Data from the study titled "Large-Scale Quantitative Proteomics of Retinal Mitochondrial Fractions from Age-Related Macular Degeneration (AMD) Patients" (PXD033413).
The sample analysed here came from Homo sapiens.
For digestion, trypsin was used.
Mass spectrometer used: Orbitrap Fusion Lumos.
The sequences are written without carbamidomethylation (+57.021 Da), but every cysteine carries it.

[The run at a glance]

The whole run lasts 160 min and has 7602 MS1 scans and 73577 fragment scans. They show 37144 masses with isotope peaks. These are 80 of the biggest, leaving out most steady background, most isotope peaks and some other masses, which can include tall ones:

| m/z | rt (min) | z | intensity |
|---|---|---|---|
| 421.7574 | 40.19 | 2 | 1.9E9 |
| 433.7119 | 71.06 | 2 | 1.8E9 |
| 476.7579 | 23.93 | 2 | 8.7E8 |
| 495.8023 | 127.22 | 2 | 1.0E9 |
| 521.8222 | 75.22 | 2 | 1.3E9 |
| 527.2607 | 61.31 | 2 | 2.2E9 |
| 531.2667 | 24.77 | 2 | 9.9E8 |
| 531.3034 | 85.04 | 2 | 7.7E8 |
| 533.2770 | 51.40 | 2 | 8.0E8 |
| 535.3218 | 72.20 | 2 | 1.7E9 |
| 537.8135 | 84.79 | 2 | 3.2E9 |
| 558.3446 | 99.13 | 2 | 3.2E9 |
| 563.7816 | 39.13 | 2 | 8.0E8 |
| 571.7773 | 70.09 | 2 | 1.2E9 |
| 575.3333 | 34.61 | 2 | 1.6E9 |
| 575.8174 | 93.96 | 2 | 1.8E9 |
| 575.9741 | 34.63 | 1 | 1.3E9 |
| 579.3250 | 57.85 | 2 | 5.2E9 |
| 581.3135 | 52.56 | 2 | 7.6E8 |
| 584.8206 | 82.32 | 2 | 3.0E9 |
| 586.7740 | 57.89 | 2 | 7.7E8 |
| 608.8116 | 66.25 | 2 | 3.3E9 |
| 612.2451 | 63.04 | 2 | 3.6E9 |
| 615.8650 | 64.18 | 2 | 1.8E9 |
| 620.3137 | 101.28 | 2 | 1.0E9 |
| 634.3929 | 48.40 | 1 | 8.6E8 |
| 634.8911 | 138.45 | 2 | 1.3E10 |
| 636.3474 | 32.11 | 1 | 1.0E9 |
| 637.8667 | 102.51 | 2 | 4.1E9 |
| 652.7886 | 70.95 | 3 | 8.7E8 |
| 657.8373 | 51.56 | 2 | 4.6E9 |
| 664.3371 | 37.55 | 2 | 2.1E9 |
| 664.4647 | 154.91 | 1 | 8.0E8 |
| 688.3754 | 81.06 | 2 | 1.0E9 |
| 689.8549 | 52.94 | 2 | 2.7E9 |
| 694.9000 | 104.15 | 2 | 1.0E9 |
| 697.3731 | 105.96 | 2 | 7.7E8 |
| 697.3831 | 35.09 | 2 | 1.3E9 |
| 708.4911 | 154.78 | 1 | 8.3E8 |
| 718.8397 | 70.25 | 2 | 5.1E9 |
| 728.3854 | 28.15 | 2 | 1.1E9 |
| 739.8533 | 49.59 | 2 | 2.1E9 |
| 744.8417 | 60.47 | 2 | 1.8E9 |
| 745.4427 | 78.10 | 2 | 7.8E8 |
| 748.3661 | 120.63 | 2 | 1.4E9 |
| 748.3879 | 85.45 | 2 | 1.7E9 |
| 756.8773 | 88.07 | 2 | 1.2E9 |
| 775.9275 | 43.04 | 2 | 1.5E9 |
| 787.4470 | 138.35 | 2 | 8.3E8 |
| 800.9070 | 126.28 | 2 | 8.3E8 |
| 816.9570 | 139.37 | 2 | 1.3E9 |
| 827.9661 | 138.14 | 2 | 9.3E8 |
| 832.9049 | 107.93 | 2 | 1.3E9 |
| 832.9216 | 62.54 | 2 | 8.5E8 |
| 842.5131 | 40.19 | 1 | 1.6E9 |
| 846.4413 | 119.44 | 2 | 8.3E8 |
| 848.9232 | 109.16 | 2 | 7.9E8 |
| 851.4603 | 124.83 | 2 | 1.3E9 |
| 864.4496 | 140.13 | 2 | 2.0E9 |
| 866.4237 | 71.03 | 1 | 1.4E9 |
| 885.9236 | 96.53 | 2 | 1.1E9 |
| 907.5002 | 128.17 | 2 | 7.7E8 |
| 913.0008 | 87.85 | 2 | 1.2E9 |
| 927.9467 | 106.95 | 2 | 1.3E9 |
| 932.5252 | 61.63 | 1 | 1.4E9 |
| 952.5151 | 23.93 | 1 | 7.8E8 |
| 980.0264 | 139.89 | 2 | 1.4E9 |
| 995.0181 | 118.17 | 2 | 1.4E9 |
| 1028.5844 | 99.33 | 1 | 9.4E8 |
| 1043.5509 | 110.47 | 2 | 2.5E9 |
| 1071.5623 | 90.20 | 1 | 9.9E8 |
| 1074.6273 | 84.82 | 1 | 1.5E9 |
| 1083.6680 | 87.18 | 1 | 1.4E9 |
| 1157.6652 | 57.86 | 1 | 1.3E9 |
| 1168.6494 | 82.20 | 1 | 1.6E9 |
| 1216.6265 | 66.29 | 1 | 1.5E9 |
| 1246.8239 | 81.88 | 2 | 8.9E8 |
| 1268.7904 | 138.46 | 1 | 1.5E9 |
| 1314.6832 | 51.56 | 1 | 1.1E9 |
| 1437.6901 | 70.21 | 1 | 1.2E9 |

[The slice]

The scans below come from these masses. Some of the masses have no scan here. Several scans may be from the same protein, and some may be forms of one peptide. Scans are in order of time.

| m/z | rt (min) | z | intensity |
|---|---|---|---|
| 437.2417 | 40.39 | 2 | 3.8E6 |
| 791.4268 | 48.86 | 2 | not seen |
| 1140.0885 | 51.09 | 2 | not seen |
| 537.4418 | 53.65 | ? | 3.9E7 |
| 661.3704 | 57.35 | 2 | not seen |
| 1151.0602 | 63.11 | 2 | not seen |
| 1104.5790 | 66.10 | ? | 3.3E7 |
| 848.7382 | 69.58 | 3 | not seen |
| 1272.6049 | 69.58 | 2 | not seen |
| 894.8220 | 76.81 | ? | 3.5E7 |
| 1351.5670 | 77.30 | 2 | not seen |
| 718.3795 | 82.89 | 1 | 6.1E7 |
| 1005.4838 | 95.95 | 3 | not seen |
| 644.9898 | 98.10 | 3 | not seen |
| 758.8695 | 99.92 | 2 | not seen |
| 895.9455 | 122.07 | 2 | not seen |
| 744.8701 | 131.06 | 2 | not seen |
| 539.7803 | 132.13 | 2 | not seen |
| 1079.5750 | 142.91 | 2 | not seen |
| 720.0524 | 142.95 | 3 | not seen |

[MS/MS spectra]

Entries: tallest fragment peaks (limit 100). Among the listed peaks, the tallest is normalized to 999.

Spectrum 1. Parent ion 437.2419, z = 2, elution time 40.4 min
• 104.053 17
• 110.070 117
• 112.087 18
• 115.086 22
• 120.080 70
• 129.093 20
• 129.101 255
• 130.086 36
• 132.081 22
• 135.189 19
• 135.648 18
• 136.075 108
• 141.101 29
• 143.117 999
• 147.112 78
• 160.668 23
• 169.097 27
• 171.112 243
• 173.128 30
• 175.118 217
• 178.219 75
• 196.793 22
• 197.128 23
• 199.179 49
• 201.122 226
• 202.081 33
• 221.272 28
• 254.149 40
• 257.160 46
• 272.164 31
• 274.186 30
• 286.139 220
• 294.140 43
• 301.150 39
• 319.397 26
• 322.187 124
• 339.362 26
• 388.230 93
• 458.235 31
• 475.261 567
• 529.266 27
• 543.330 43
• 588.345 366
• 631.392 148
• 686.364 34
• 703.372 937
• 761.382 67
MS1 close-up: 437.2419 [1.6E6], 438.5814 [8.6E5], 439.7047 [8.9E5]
Explained peaks:
175.118: y1 +R
274.186: y2 +V
388.230: y3 +N
475.261: y4 +S
588.345: y5 +I
703.372: y6 +D
171.112: b2 +GL
286.139: b3 +D
257.160: y2-NH3
458.235: y4-NH3
143.117: a2
173.128: int IS-CO
201.122: int IS
202.081: int SN
301.150: int SNV
112.087: R-NH3 immonium
Potential peptides:
1. GLDISNVR (0.99)

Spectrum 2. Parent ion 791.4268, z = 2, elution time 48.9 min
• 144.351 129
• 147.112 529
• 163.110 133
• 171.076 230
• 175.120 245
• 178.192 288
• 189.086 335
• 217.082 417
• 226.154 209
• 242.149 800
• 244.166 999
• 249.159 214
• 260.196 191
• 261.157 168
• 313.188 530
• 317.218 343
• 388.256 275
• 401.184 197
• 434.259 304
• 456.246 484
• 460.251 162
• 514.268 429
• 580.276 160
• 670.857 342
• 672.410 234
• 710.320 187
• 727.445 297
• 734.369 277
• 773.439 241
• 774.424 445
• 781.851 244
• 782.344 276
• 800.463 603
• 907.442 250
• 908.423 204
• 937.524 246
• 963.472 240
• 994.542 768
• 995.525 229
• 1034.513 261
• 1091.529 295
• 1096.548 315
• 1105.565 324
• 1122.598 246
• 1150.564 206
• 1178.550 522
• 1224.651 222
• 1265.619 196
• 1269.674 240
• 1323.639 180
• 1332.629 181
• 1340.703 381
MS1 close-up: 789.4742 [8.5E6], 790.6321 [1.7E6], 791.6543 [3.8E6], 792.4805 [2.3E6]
Explained peaks:
147.112: y1 +K
260.196: y2 +L
317.218: y3 +G
388.256: y4 +A
672.410: y7 +GNL
800.463: y9 +GA
937.524: y10 +H
994.542: y11 +G
1122.598: y12 +Q
1269.674: y13 +F
1340.703: y14 +A
670.857: y14 2+
242.149: b2 +LQ
313.188: b3 +A
460.251: b4 +F
1265.619: b13
1105.565: y12-NH3
Potential peptides:
1. LQAFQGHGAGNLAGLK (0.99)

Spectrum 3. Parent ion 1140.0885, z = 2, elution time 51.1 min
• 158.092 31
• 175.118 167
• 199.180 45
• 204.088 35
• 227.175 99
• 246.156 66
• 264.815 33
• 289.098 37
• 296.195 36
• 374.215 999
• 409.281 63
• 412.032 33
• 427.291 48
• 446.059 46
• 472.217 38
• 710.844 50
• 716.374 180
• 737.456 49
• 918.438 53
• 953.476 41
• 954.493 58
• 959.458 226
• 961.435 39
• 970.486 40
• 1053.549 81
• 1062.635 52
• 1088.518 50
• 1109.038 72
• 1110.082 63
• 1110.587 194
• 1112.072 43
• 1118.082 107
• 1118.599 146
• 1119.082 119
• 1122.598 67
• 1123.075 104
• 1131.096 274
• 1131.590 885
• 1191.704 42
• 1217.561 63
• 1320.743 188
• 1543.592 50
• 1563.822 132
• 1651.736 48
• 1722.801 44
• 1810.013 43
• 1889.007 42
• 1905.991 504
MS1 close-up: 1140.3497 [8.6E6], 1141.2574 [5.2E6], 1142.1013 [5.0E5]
Explained peaks:
175.118: y1 +R
246.156: y2 +A
374.215: y3 +Q
716.374: y6 +NLD
959.458: y9 +GGE
1088.518: y10 +E
1217.561: y11 +E
227.175: b2 +IL
427.291: b4 +IS
1062.635: b10
1191.704: b11 +E
1320.743: b12 +E
1563.822: b15 +GGE
1905.991: b18 +NLD
953.476: b18 2+
158.092: y1-NH3
472.217: y4-NH3
1651.736: y15-NH3
1722.801: y16-NH3
918.438: y17-NH3 2+
409.281: b4-H2O
199.180: a2
1131.096: prec-H2O 2+
1131.590: prec-NH3 2+
Potential peptides:
1. ILISLATGHREEGGENLDQAR (0.90)

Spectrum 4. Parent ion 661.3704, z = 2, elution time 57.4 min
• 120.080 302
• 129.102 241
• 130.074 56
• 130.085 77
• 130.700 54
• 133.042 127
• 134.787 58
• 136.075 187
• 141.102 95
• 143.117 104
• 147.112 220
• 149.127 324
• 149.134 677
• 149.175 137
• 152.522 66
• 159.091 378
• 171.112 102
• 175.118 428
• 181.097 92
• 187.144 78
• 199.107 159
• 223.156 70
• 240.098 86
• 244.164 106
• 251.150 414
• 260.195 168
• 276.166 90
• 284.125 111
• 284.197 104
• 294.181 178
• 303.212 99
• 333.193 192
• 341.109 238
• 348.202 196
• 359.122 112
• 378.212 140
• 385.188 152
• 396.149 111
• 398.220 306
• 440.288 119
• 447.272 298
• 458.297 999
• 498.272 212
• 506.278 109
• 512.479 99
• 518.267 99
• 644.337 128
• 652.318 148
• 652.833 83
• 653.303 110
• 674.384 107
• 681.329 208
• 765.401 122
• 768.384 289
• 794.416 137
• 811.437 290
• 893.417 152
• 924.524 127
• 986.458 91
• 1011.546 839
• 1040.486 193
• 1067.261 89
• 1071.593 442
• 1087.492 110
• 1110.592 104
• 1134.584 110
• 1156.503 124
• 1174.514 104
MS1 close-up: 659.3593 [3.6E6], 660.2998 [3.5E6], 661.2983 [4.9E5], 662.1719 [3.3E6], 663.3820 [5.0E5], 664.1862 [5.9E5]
Explained peaks:
175.118: y1 +R
294.181: y5 2+
674.384: y6 +S
811.437: y7 +H
924.524: y8 +L
1071.593: y9 +F
251.150: b2 +LH
398.220: b3 +F
794.416: y7-NH3
223.156: a2
120.080: F immonium
Potential peptides:
1. LHFLHSDLALR (0.99)

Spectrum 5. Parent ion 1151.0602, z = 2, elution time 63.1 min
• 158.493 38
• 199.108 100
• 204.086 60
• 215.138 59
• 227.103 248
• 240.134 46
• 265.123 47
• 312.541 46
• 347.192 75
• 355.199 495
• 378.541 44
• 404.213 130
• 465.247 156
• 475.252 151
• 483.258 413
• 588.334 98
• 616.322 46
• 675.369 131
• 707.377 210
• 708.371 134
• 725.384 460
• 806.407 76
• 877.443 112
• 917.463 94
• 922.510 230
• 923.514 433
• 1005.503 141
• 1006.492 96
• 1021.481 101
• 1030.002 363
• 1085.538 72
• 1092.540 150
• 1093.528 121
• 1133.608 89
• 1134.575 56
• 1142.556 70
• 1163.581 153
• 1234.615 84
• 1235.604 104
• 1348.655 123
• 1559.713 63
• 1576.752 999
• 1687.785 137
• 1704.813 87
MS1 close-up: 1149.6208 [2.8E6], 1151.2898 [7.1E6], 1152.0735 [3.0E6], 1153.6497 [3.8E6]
Explained peaks:
347.192: y3 +AEK
404.213: y4 +G
475.252: y5 +A
588.334: y6 +L
675.369: y7 +S
806.407: y8 +M
877.443: y9 +A
1005.503: y11 +GA
1092.540: y12 +S
1163.581: y13 +A
1234.615: y14 +A
1348.655: y15 +N
1576.752: y17 +PM
1704.813: y18 +Q
1030.002: y21 2+ +PEK
725.384: b6
1559.713: y17-NH3
1687.785: y18-NH3
1021.481: y21-NH3 2+
707.377: b6-H2O
215.138: a2
1142.556: prec-NH3 2+
199.108: int EP-CO
227.103: int EP
355.199: int PEK
483.258: int PEKQ
Potential peptides:
1. LEPEKQPMNAASGAAMSLAGAEK (0.99)

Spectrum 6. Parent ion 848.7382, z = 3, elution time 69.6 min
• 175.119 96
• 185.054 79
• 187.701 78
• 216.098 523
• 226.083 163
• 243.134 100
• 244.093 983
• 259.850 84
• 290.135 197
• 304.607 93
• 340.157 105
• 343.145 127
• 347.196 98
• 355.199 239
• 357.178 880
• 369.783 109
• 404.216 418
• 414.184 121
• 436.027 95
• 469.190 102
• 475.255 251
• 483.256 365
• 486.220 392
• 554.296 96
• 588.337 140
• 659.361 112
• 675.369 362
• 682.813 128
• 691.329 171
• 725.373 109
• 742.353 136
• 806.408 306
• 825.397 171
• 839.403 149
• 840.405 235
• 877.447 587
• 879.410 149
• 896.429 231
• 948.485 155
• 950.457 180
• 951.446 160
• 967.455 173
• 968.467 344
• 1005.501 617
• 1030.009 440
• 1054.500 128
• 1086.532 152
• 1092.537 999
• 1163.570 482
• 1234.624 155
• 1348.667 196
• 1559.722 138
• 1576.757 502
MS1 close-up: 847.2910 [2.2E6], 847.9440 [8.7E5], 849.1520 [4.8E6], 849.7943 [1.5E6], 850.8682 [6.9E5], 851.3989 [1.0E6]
Compared with scan 5, this peptide measures about 243.09 Da heavier. Recurring here: that scan's y9, y11, y12, y13, y14, y15, y17 and y21 2+. Shifted by that mass: that scan's b6 to 968.467 (b8 here).
Explained peaks:
347.196: y3 +AEK
404.216: y4 +G
475.255: y5 +A
588.337: y6 +L
675.369: y7 +S
806.408: y8 +M
877.447: y9 +A
948.485: y10 +A
1005.501: y11 +G
1092.537: y12 +S
1163.570: y13 +A
1234.624: y14 +A
1348.667: y15 +N
1576.757: y17 +PM
1030.009: y21 2+
244.093: b2 +NE
357.178: b3 +L
486.220: b4 +E
840.405: b7 +PEK
968.467: b8 +Q
691.329: b12 2+
1559.722: y17-NH3
226.083: b2-H2O
340.157: b3-NH3
469.190: b4-NH3
950.457: b8-H2O
951.446: b8-NH3
682.813: b12-NH3 2+
825.397: b16-H2O 2+
216.098: a2
243.134: int EL
343.145: int PMN
355.199: int PEK
414.184: int PMNA
483.256: int PEKQ
Potential peptides:
1. NELEPEKQPMNAASGAAMSLAGAEK (0.99)

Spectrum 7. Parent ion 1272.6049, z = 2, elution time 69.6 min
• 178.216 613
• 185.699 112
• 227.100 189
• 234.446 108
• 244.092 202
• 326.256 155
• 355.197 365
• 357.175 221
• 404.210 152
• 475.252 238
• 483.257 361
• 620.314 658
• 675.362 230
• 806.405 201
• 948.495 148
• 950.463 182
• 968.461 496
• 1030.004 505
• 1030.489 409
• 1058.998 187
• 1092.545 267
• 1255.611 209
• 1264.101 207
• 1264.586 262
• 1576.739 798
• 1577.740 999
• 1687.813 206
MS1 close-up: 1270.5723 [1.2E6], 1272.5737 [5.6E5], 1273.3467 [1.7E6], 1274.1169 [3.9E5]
Same neutral mass as scan 6, at another charge and at about the same time. Shared peaks include that scan's y4, y5, y7, y8, y10, y12, y17 and y21 2+.
Explained peaks:
404.210: y4
475.252: y5 +A
675.362: y7 +SL
806.405: y8 +M
948.495: y10 +AA
1092.545: y12 +SG
1576.739: y17
1030.004: y21 2+
244.092: b2 +NE
357.175: b3 +L
968.461: b8
950.463: b8-H2O
1264.101: prec-NH3 2+
227.100: int EP
355.197: int PEK
483.257: int PEKQ
1577.740: y17 13C
Potential peptides:
1. NELEPEKQPMNAASGAAMSLAGAEK (0.90)

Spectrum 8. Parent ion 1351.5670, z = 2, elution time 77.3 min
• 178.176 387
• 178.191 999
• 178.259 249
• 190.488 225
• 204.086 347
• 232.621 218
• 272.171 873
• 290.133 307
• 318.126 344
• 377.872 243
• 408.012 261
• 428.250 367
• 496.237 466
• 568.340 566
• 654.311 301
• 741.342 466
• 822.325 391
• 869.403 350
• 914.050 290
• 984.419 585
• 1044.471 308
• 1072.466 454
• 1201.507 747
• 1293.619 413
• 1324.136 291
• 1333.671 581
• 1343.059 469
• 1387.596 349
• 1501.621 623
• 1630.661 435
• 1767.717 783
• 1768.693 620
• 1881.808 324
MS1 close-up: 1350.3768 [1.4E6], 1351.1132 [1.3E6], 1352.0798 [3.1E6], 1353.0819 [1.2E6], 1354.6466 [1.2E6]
Explained peaks:
496.237: y4
654.311: y6 +GT
741.342: y7 +S
869.403: y8 +Q
984.419: y9 +D
1501.621: y14
1630.661: y15 +E
1767.717: y16 +H
318.126: b2 +MW
822.325: b6
1072.466: b8 +IH
1201.507: b9 +E
1387.596: b11 +AD
290.133: a2
1044.471: a8
1343.059: prec-NH3 2+
Potential peptides:
1. MWFDNQIHEADTTEDQSGTSFDK (0.99)

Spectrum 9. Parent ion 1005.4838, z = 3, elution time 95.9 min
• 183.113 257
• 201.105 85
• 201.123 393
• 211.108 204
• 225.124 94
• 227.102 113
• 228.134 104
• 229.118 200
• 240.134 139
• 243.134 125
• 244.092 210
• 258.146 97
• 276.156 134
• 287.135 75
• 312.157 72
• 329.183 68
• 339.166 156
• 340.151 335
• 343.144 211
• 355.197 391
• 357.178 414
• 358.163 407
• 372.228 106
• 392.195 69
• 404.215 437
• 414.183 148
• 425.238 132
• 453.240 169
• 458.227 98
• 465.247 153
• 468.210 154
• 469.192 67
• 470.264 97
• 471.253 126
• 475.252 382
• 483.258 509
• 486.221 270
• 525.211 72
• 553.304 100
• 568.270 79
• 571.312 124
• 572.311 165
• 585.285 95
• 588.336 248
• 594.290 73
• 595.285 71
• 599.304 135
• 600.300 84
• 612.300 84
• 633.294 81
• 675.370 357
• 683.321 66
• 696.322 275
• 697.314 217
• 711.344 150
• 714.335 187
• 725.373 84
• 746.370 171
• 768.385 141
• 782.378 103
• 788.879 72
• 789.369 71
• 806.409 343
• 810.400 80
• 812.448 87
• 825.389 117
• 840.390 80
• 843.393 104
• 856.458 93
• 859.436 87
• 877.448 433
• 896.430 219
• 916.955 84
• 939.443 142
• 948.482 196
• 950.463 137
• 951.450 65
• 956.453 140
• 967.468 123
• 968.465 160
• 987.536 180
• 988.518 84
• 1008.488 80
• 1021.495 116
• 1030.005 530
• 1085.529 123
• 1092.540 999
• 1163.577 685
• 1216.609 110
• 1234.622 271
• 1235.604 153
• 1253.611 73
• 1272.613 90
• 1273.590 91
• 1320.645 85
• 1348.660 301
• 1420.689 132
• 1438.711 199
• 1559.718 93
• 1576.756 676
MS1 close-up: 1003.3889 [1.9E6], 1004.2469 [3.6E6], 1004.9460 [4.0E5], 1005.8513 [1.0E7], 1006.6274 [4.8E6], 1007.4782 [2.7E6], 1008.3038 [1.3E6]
Against scan 7, the neutral mass is about 470.23 Da heavier. Recurring here: scan 7's y4, y5, y7, y8, y10, y12, y17 and y21 2+. Shifted by that mass: scan 7's b2 to 714.335 (b6 here), b8 to 1438.711 (b12 here).
Explained peaks:
276.156: y2 +EK
404.215: y4 +GA
475.252: y5 +A
588.336: y6 +L
675.370: y7 +S
806.409: y8 +M
877.448: y9 +A
948.482: y10 +A
1092.540: y12 +SG
1163.577: y13 +A
1234.622: y14 +A
1348.660: y15 +N
1576.756: y17 +PM
788.879: y17 2+
916.955: y19 2+ +KQ
1030.005: y21 2+ +PE
1272.613: y25 2+
229.118: b2 +EV
358.163: b3 +E
471.253: b4 +L
585.285: b5 +N
714.335: b6 +E
956.453: b8 +LE
1438.711: b12
768.385: b13 2+ +P
258.146: y2-H2O
329.183: y3-H2O
458.227: y5-NH3
571.312: y6-NH3
859.436: y9-H2O
1216.609: y14-H2O
1559.718: y17-NH3
1021.495: y21-NH3 2+
1085.529: y22-H2O 2+
1320.645: y26-NH3 2+
211.108: b2-H2O
340.151: b3-H2O
453.240: b4-H2O
568.270: b5-NH3
696.322: b6-H2O
697.314: b6-NH3
810.400: b7-NH3
939.443: b8-NH3
1420.689: b12-H2O
711.344: b12-NH3 2+
825.389: b14-NH3 2+
201.123: a2
225.124: int EL-H2O
227.102: int EP
228.134: int LN
243.134: int EL
244.092: int NE
287.135: int AASG
339.166: int ELN-H2O
343.144: int PMN
355.197: int PEK
357.178: int ELN
414.183: int PMNA
470.264: int LNEL
483.258: int PEKQ
486.221: int ELNE
Potential peptides:
1. EVELNELEPEKQPMNAASGAAMSLAGAEK (0.99)

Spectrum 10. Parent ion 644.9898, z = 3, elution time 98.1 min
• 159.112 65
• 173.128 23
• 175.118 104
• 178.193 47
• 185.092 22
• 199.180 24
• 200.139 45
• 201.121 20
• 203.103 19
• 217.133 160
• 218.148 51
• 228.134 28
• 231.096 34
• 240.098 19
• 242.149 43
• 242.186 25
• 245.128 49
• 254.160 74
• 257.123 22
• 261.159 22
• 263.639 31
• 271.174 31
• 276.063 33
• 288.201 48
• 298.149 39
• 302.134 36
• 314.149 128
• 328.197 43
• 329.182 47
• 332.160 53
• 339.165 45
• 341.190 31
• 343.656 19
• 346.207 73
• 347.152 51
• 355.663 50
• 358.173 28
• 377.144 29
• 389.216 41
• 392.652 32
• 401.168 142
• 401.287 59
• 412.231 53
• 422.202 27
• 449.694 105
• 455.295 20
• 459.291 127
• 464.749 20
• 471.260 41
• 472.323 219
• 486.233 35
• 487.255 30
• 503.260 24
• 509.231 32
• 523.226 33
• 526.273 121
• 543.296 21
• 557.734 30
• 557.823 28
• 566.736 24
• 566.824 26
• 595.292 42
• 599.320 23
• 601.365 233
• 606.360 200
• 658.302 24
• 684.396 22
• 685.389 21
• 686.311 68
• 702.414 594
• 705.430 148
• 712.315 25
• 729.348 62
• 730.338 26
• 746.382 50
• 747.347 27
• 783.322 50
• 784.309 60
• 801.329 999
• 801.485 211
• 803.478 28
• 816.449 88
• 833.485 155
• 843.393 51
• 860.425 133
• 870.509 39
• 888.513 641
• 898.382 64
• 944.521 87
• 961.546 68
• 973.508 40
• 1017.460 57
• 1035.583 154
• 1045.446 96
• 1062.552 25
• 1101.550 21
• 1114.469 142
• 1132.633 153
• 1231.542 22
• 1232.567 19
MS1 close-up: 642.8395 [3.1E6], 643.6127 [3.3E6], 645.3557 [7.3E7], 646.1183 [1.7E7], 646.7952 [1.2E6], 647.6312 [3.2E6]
Explained peaks:
175.118: y1 +R
288.201: y2 +I
401.287: y3 +L
472.323: y4 +A
601.365: y5 +E
702.414: y6 +T
801.485: y7 +V
888.513: y8 +S
1035.583: y9 +F
1132.633: y10 +P
566.824: y10 2+
254.160: b2 +RP
341.190: b3 +S
412.231: b4 +A
526.273: b5 +N
263.639: b5 2+
686.311: b6 +C
343.656: b6 2+
801.329: b7 +D
401.168: b7 2+
898.382: b8 +P
449.694: b8 2+
1045.446: b9 +F
523.226: b9 2+
566.736: b10 2+ +S
1231.542: b11 +V
271.174: y2-NH3
455.295: y4-NH3
684.396: y6-H2O
685.389: y6-NH3
870.509: y8-H2O
557.823: y10-H2O 2+
783.322: b7-H2O
784.309: b7-NH3
392.652: b7-NH3 2+
1114.469: b10-H2O
557.734: b10-H2O 2+
1017.460: a9
173.128: int VT-CO
185.092: int PS
201.121: int VT
203.103: int TE-CO
217.133: int PF-CO
231.096: int TE
245.128: int PF
276.063: int CD
302.134: int TEA
314.149: int PFS-H2O
332.160: int PFS
Potential peptides:
1. RPSANCDPFSVTEALIR (0.99)
Likely interfering peptide: IKNDFQNLQQVFLQAK/3 at m/z 645.35, with y2 218.148, b2 242.186, y3 346.207, y4 459.291, y5 606.360, y6 705.430, b6 746.382, y7 833.485, b7 860.425, y8 961.546, b8 973.508

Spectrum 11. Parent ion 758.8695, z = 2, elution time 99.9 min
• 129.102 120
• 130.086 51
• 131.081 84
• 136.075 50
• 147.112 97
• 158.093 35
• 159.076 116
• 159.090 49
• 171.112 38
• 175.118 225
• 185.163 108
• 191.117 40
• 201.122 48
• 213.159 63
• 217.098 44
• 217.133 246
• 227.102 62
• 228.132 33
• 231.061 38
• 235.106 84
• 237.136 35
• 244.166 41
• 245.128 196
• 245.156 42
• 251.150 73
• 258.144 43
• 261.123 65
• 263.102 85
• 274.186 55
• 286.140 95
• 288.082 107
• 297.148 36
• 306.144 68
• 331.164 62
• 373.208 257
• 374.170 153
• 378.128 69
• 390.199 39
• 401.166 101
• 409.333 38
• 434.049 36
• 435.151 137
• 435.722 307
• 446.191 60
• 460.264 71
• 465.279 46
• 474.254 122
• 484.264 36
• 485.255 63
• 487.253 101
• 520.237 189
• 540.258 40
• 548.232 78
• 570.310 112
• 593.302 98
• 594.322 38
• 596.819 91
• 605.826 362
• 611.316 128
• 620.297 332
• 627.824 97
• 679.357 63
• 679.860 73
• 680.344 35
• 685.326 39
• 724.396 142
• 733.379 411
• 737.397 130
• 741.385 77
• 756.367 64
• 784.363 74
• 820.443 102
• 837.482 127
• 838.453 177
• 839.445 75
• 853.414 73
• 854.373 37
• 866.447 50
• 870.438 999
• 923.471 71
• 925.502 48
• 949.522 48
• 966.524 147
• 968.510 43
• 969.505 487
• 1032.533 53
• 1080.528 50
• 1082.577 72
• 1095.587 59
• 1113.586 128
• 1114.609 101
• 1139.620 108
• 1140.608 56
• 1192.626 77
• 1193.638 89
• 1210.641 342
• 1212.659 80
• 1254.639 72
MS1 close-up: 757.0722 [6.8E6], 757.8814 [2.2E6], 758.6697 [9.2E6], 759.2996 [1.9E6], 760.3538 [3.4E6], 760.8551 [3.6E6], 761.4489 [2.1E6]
Explained peaks:
175.118: y1 +R
274.186: y2 +V
460.264: y3 +W
620.297: y4 +C
733.379: y5 +L
870.438: y6 +H
435.722: y6 2+
969.505: y7 +V
485.255: y7 2+
1082.577: y8 +L
1139.620: y9 +G
570.310: y9 2+
1254.639: y10 +D
627.824: y10 2+
685.326: y11 2+ +D
263.102: b2 +FD
378.128: b3 +D
435.151: b4 +G
548.232: b5 +L
784.363: b7 +VH
158.093: y1-NH3
853.414: y6-NH3
520.237: b9-H2O 2+
235.106: a2
756.367: a7
171.112: int GL
185.163: int LV-CO
213.159: int LV
231.061: int DD
237.136: int VH
251.150: int HL
286.140: int DGL
288.082: int DDG
401.166: int DDGL
159.090: W immonium
Potential peptides:
1. FDDGLVHLCWVR (0.99)

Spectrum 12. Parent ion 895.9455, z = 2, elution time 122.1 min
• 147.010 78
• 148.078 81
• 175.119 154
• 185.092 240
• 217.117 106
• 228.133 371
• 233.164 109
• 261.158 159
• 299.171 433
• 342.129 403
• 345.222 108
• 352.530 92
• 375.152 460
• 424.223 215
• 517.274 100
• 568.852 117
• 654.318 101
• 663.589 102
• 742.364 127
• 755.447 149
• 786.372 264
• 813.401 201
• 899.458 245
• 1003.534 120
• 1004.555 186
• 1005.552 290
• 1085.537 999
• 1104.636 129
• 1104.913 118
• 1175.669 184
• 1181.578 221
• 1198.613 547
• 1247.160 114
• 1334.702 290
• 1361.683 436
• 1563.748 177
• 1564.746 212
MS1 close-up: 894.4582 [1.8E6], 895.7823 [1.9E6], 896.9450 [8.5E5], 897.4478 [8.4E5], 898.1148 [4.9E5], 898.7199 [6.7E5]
Explained peaks:
175.119: y1 +R
345.222: y3 +GL
786.372: y8
899.458: y9 +I
1085.537: y10 +W
1198.613: y11 +I
1361.683: y12 +Y
1563.748: y14 +AM
228.133: b2 +VQ
299.171: b3 +A
654.318: y7-NH3
1181.578: y11-NH3
1564.746: y14 13C
Potential peptides:
1. VQAMYIWIDGT[Dehydrated]GEGLR (0.40)
2. VQAMYIWID[Dehydrated]GTGEGLR (0.30)
3. VQAMYIWIDGTGE[Dehydrated]GLR (0.10)

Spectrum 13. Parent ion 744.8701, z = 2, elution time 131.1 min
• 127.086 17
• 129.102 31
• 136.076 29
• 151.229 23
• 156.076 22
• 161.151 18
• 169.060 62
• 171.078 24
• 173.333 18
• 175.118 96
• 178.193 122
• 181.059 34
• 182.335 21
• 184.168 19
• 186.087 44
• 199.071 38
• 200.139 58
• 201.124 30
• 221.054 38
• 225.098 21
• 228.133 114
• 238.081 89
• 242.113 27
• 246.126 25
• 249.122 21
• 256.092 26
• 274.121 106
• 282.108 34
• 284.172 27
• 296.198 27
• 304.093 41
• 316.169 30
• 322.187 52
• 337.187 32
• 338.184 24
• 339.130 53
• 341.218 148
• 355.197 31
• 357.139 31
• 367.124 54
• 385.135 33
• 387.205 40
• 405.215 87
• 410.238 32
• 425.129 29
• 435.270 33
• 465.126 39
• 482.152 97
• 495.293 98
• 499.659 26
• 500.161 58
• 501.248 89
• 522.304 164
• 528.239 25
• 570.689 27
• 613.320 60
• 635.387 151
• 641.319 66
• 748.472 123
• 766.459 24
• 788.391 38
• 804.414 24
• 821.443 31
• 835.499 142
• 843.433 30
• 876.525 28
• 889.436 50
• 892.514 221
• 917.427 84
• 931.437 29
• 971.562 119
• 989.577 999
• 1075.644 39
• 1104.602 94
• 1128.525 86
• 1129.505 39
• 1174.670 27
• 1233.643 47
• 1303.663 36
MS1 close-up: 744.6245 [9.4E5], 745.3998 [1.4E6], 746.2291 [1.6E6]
Explained peaks:
175.118: y1 +R
322.187: y2 +F
435.270: y3 +L
522.304: y4 +S
635.387: y5 +L
748.472: y6 +L
835.499: y7 +S
892.514: y8 +G
989.577: y9 +P
495.293: y9 2+
1104.602: y10 +D
1233.643: y11 +E
169.060: b2 +GQ[Ammonia-loss]
256.092: b3 +S
385.135: b4 +E
500.161: b5 +D
971.562: y9-H2O
1303.663: y12-NH3
238.081: b3-H2O
367.124: b4-H2O
482.152: b5-H2O
357.139: a4
171.078: int Q[Ammonia-loss]S-CO
181.059: int Q[Ammonia-loss]S-H2O
199.071: int Q[Ammonia-loss]S
201.124: int SL
242.113: int PGS
355.197: int PGSL
Potential peptides:
1. GQ[Ammonia-loss]SEDPGSLLSLFR (0.40)

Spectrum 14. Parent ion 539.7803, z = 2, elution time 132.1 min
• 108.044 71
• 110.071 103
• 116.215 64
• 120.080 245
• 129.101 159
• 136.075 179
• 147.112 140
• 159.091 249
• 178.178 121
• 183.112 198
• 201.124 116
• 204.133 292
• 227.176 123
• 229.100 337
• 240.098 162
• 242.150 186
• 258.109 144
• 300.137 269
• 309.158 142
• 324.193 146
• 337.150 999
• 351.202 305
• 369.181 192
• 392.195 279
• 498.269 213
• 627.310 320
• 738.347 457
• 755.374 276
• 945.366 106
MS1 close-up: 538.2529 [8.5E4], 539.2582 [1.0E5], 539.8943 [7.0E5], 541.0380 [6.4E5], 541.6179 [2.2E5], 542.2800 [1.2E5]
Explained peaks:
147.112: y1 +K
204.133: y2 +G
351.202: y3 +F
498.269: y4 +F
627.310: y5 +E
755.374: y6 +Q
324.193: b3 +[Gln->pyro-Glu]-QVI
129.101: y1-H2O
738.347: y6-NH3
369.181: y6-H2O 2+
183.112: a2
240.098: int QE-H2O
242.150: int IQ
258.109: int QE
120.080: F immonium
Potential peptides:
1. [Gln->pyro-Glu]-QVIQEFFGK (0.99)

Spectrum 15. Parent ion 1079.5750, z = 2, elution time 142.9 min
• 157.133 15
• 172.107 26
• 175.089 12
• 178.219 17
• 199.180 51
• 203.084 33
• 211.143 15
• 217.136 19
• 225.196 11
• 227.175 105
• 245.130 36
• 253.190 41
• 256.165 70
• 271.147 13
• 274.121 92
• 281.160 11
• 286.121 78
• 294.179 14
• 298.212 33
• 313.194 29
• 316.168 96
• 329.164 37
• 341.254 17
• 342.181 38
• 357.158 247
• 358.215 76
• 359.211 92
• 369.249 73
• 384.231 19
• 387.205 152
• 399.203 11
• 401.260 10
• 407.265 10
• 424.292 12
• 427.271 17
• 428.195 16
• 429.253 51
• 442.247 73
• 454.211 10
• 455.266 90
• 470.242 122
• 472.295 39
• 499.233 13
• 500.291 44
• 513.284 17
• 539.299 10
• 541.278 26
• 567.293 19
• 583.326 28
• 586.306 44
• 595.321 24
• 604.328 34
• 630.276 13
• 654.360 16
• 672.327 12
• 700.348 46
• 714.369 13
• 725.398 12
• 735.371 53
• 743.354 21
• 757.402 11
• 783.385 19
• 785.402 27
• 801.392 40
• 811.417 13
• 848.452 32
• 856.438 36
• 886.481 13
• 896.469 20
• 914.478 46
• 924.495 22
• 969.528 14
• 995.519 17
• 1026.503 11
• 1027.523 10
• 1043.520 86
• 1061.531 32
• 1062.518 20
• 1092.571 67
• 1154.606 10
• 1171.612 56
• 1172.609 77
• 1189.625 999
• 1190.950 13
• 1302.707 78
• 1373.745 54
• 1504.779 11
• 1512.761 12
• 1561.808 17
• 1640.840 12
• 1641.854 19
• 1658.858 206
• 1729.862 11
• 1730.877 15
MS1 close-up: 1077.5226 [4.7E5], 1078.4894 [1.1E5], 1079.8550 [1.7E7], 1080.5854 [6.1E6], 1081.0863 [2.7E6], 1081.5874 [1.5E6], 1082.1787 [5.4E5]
Explained peaks:
604.328: y5
735.371: y6 +M
848.452: y7 +I
995.519: y8 +F
1092.571: y9 +P
1189.625: y10 +P
595.321: y10 2+
1302.707: y11 +I
1373.745: y12 +A
1504.779: y13 +M
1561.808: y14 +G
1658.858: y15 +P
227.175: b2 +IL
358.215: b3 +M
429.253: b4 +A
500.291: b5 +A
654.360: b7 +PG
785.402: b8 +M
856.438: b9 +A
969.528: b10 +I
1171.612: y10-H2O
586.306: y10-H2O 2+
1640.840: y15-H2O
199.180: a2
401.260: a4
472.295: a5
757.402: a8
175.089: int MA-CO
203.084: int MA
211.143: int IP
217.136: int LM-CO
245.130: int LM
274.121: int MAA
286.121: int PGM
316.168: int LMA
342.181: int PPF
357.158: int APGM
387.205: int LMAA
455.266: int IPPF
470.242: int PGMAI
567.293: int PGMAIP
700.348: int PPFIMN
1172.609: y10-H2O 13C
1641.854: y15-H2O 13C
Potential peptides:
1. ILMAAPGMAIPPFIMNTLEK (0.99)

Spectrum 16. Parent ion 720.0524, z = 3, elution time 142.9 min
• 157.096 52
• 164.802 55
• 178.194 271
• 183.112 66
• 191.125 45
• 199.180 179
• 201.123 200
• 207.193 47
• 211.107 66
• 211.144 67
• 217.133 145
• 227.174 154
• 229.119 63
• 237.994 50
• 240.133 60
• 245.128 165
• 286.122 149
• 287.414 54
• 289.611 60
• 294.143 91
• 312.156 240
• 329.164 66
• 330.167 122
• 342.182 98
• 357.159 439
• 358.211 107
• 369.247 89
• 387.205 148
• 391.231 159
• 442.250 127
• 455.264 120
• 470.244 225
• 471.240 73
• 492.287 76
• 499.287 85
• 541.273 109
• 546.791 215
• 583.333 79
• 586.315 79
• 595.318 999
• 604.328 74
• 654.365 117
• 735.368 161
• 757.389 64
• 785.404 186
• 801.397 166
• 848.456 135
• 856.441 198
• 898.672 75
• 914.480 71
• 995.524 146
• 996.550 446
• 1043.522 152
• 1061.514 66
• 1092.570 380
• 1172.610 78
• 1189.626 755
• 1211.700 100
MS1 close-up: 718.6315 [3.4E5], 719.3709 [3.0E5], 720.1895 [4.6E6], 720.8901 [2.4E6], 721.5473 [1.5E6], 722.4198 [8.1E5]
The same neutral mass as scan 15, in a different charge state and at about the same time. Recurring here: that scan's b9, y5, y6, y7, y8, y9, y10 and y10 2+.
Explained peaks:
604.328: y5
735.368: y6 +M
848.456: y7 +I
995.524: y8 +F
1092.570: y9 +P
546.791: y9 2+
1189.626: y10 +P
595.318: y10 2+
227.174: b2 +IL
358.211: b3 +M
654.365: b7
785.404: b8 +M
856.441: b9 +A
586.315: y5-H2O
1172.610: y10-NH3
199.180: a2
211.144: int IP
217.133: int PF-CO
240.133: int AAP
245.128: int PF
286.122: int PGM
342.182: int PPF
357.159: int APGM
387.205: int LMAA
455.264: int IPPF
470.244: int PGMAI
Potential peptides:
1. ILMAAPGMAIPPFIMNTLEK (0.99)

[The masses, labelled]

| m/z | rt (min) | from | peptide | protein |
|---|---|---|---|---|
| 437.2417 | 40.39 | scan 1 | GLDISNVR | DDX3Y |
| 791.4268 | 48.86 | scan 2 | LQAFQGHGAGNLAGLK | SLC3A2 |
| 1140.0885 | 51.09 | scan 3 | ILISLATGHREEGGENLDQAR | ANXA6 |
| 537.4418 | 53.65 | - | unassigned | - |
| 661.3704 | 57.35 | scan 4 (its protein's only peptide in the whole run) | LHFLHSDLALR | LMTK2 (rests on one peptide) |
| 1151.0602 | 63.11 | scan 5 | LEPEKQPMNAASGAAMSLAGAEK | SLC3A2 |
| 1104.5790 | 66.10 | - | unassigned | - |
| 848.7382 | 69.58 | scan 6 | NELEPEKQPMNAASGAAMSLAGAEK | SLC3A2 |
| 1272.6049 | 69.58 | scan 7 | NELEPEKQPMNAASGAAMSLAGAEK | SLC3A2 |
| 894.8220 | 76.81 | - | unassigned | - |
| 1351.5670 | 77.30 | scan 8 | MWFDNQIHEADTTEDQSGTSFDK | ATP1A3 |
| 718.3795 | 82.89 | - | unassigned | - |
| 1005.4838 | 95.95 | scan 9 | EVELNELEPEKQPMNAASGAAMSLAGAEK | SLC3A2 |
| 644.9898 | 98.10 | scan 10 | RPSANCDPFSVTEALIR | GLUL |
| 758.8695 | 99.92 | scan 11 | FDDGLVHLCWVR | SPHK2 |
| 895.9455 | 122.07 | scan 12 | VQAMYIWIDGT[Dehydrated]GEGLR (site uncertain) | GLUL |
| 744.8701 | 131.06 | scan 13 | GQ[Ammonia-loss]SEDPGSLLSLFR (only a guess) | SLC3A2, if the peptide is right |
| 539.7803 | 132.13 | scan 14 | [Gln->pyro-Glu]-QVIQEFFGK | HSPA13 |
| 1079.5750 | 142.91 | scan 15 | ILMAAPGMAIPPFIMNTLEK | SFXN1 |
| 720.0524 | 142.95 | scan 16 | ILMAAPGMAIPPFIMNTLEK | SFXN1 |

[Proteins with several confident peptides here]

- Scans 2, 5, 6, 7 and 9: 4 peptides of Amino acid transporter heavy chain SLC3A2 (SLC3A2, P08195). These scans cover residues 112-140 and 230-245 of its 630 residues. Scan 13 may belong here too.
- Scans 10 and 12: 2 peptides of Glutamine synthetase (GLUL, P15104). These scans cover residues 26-41 and 341-357 of its 373 residues.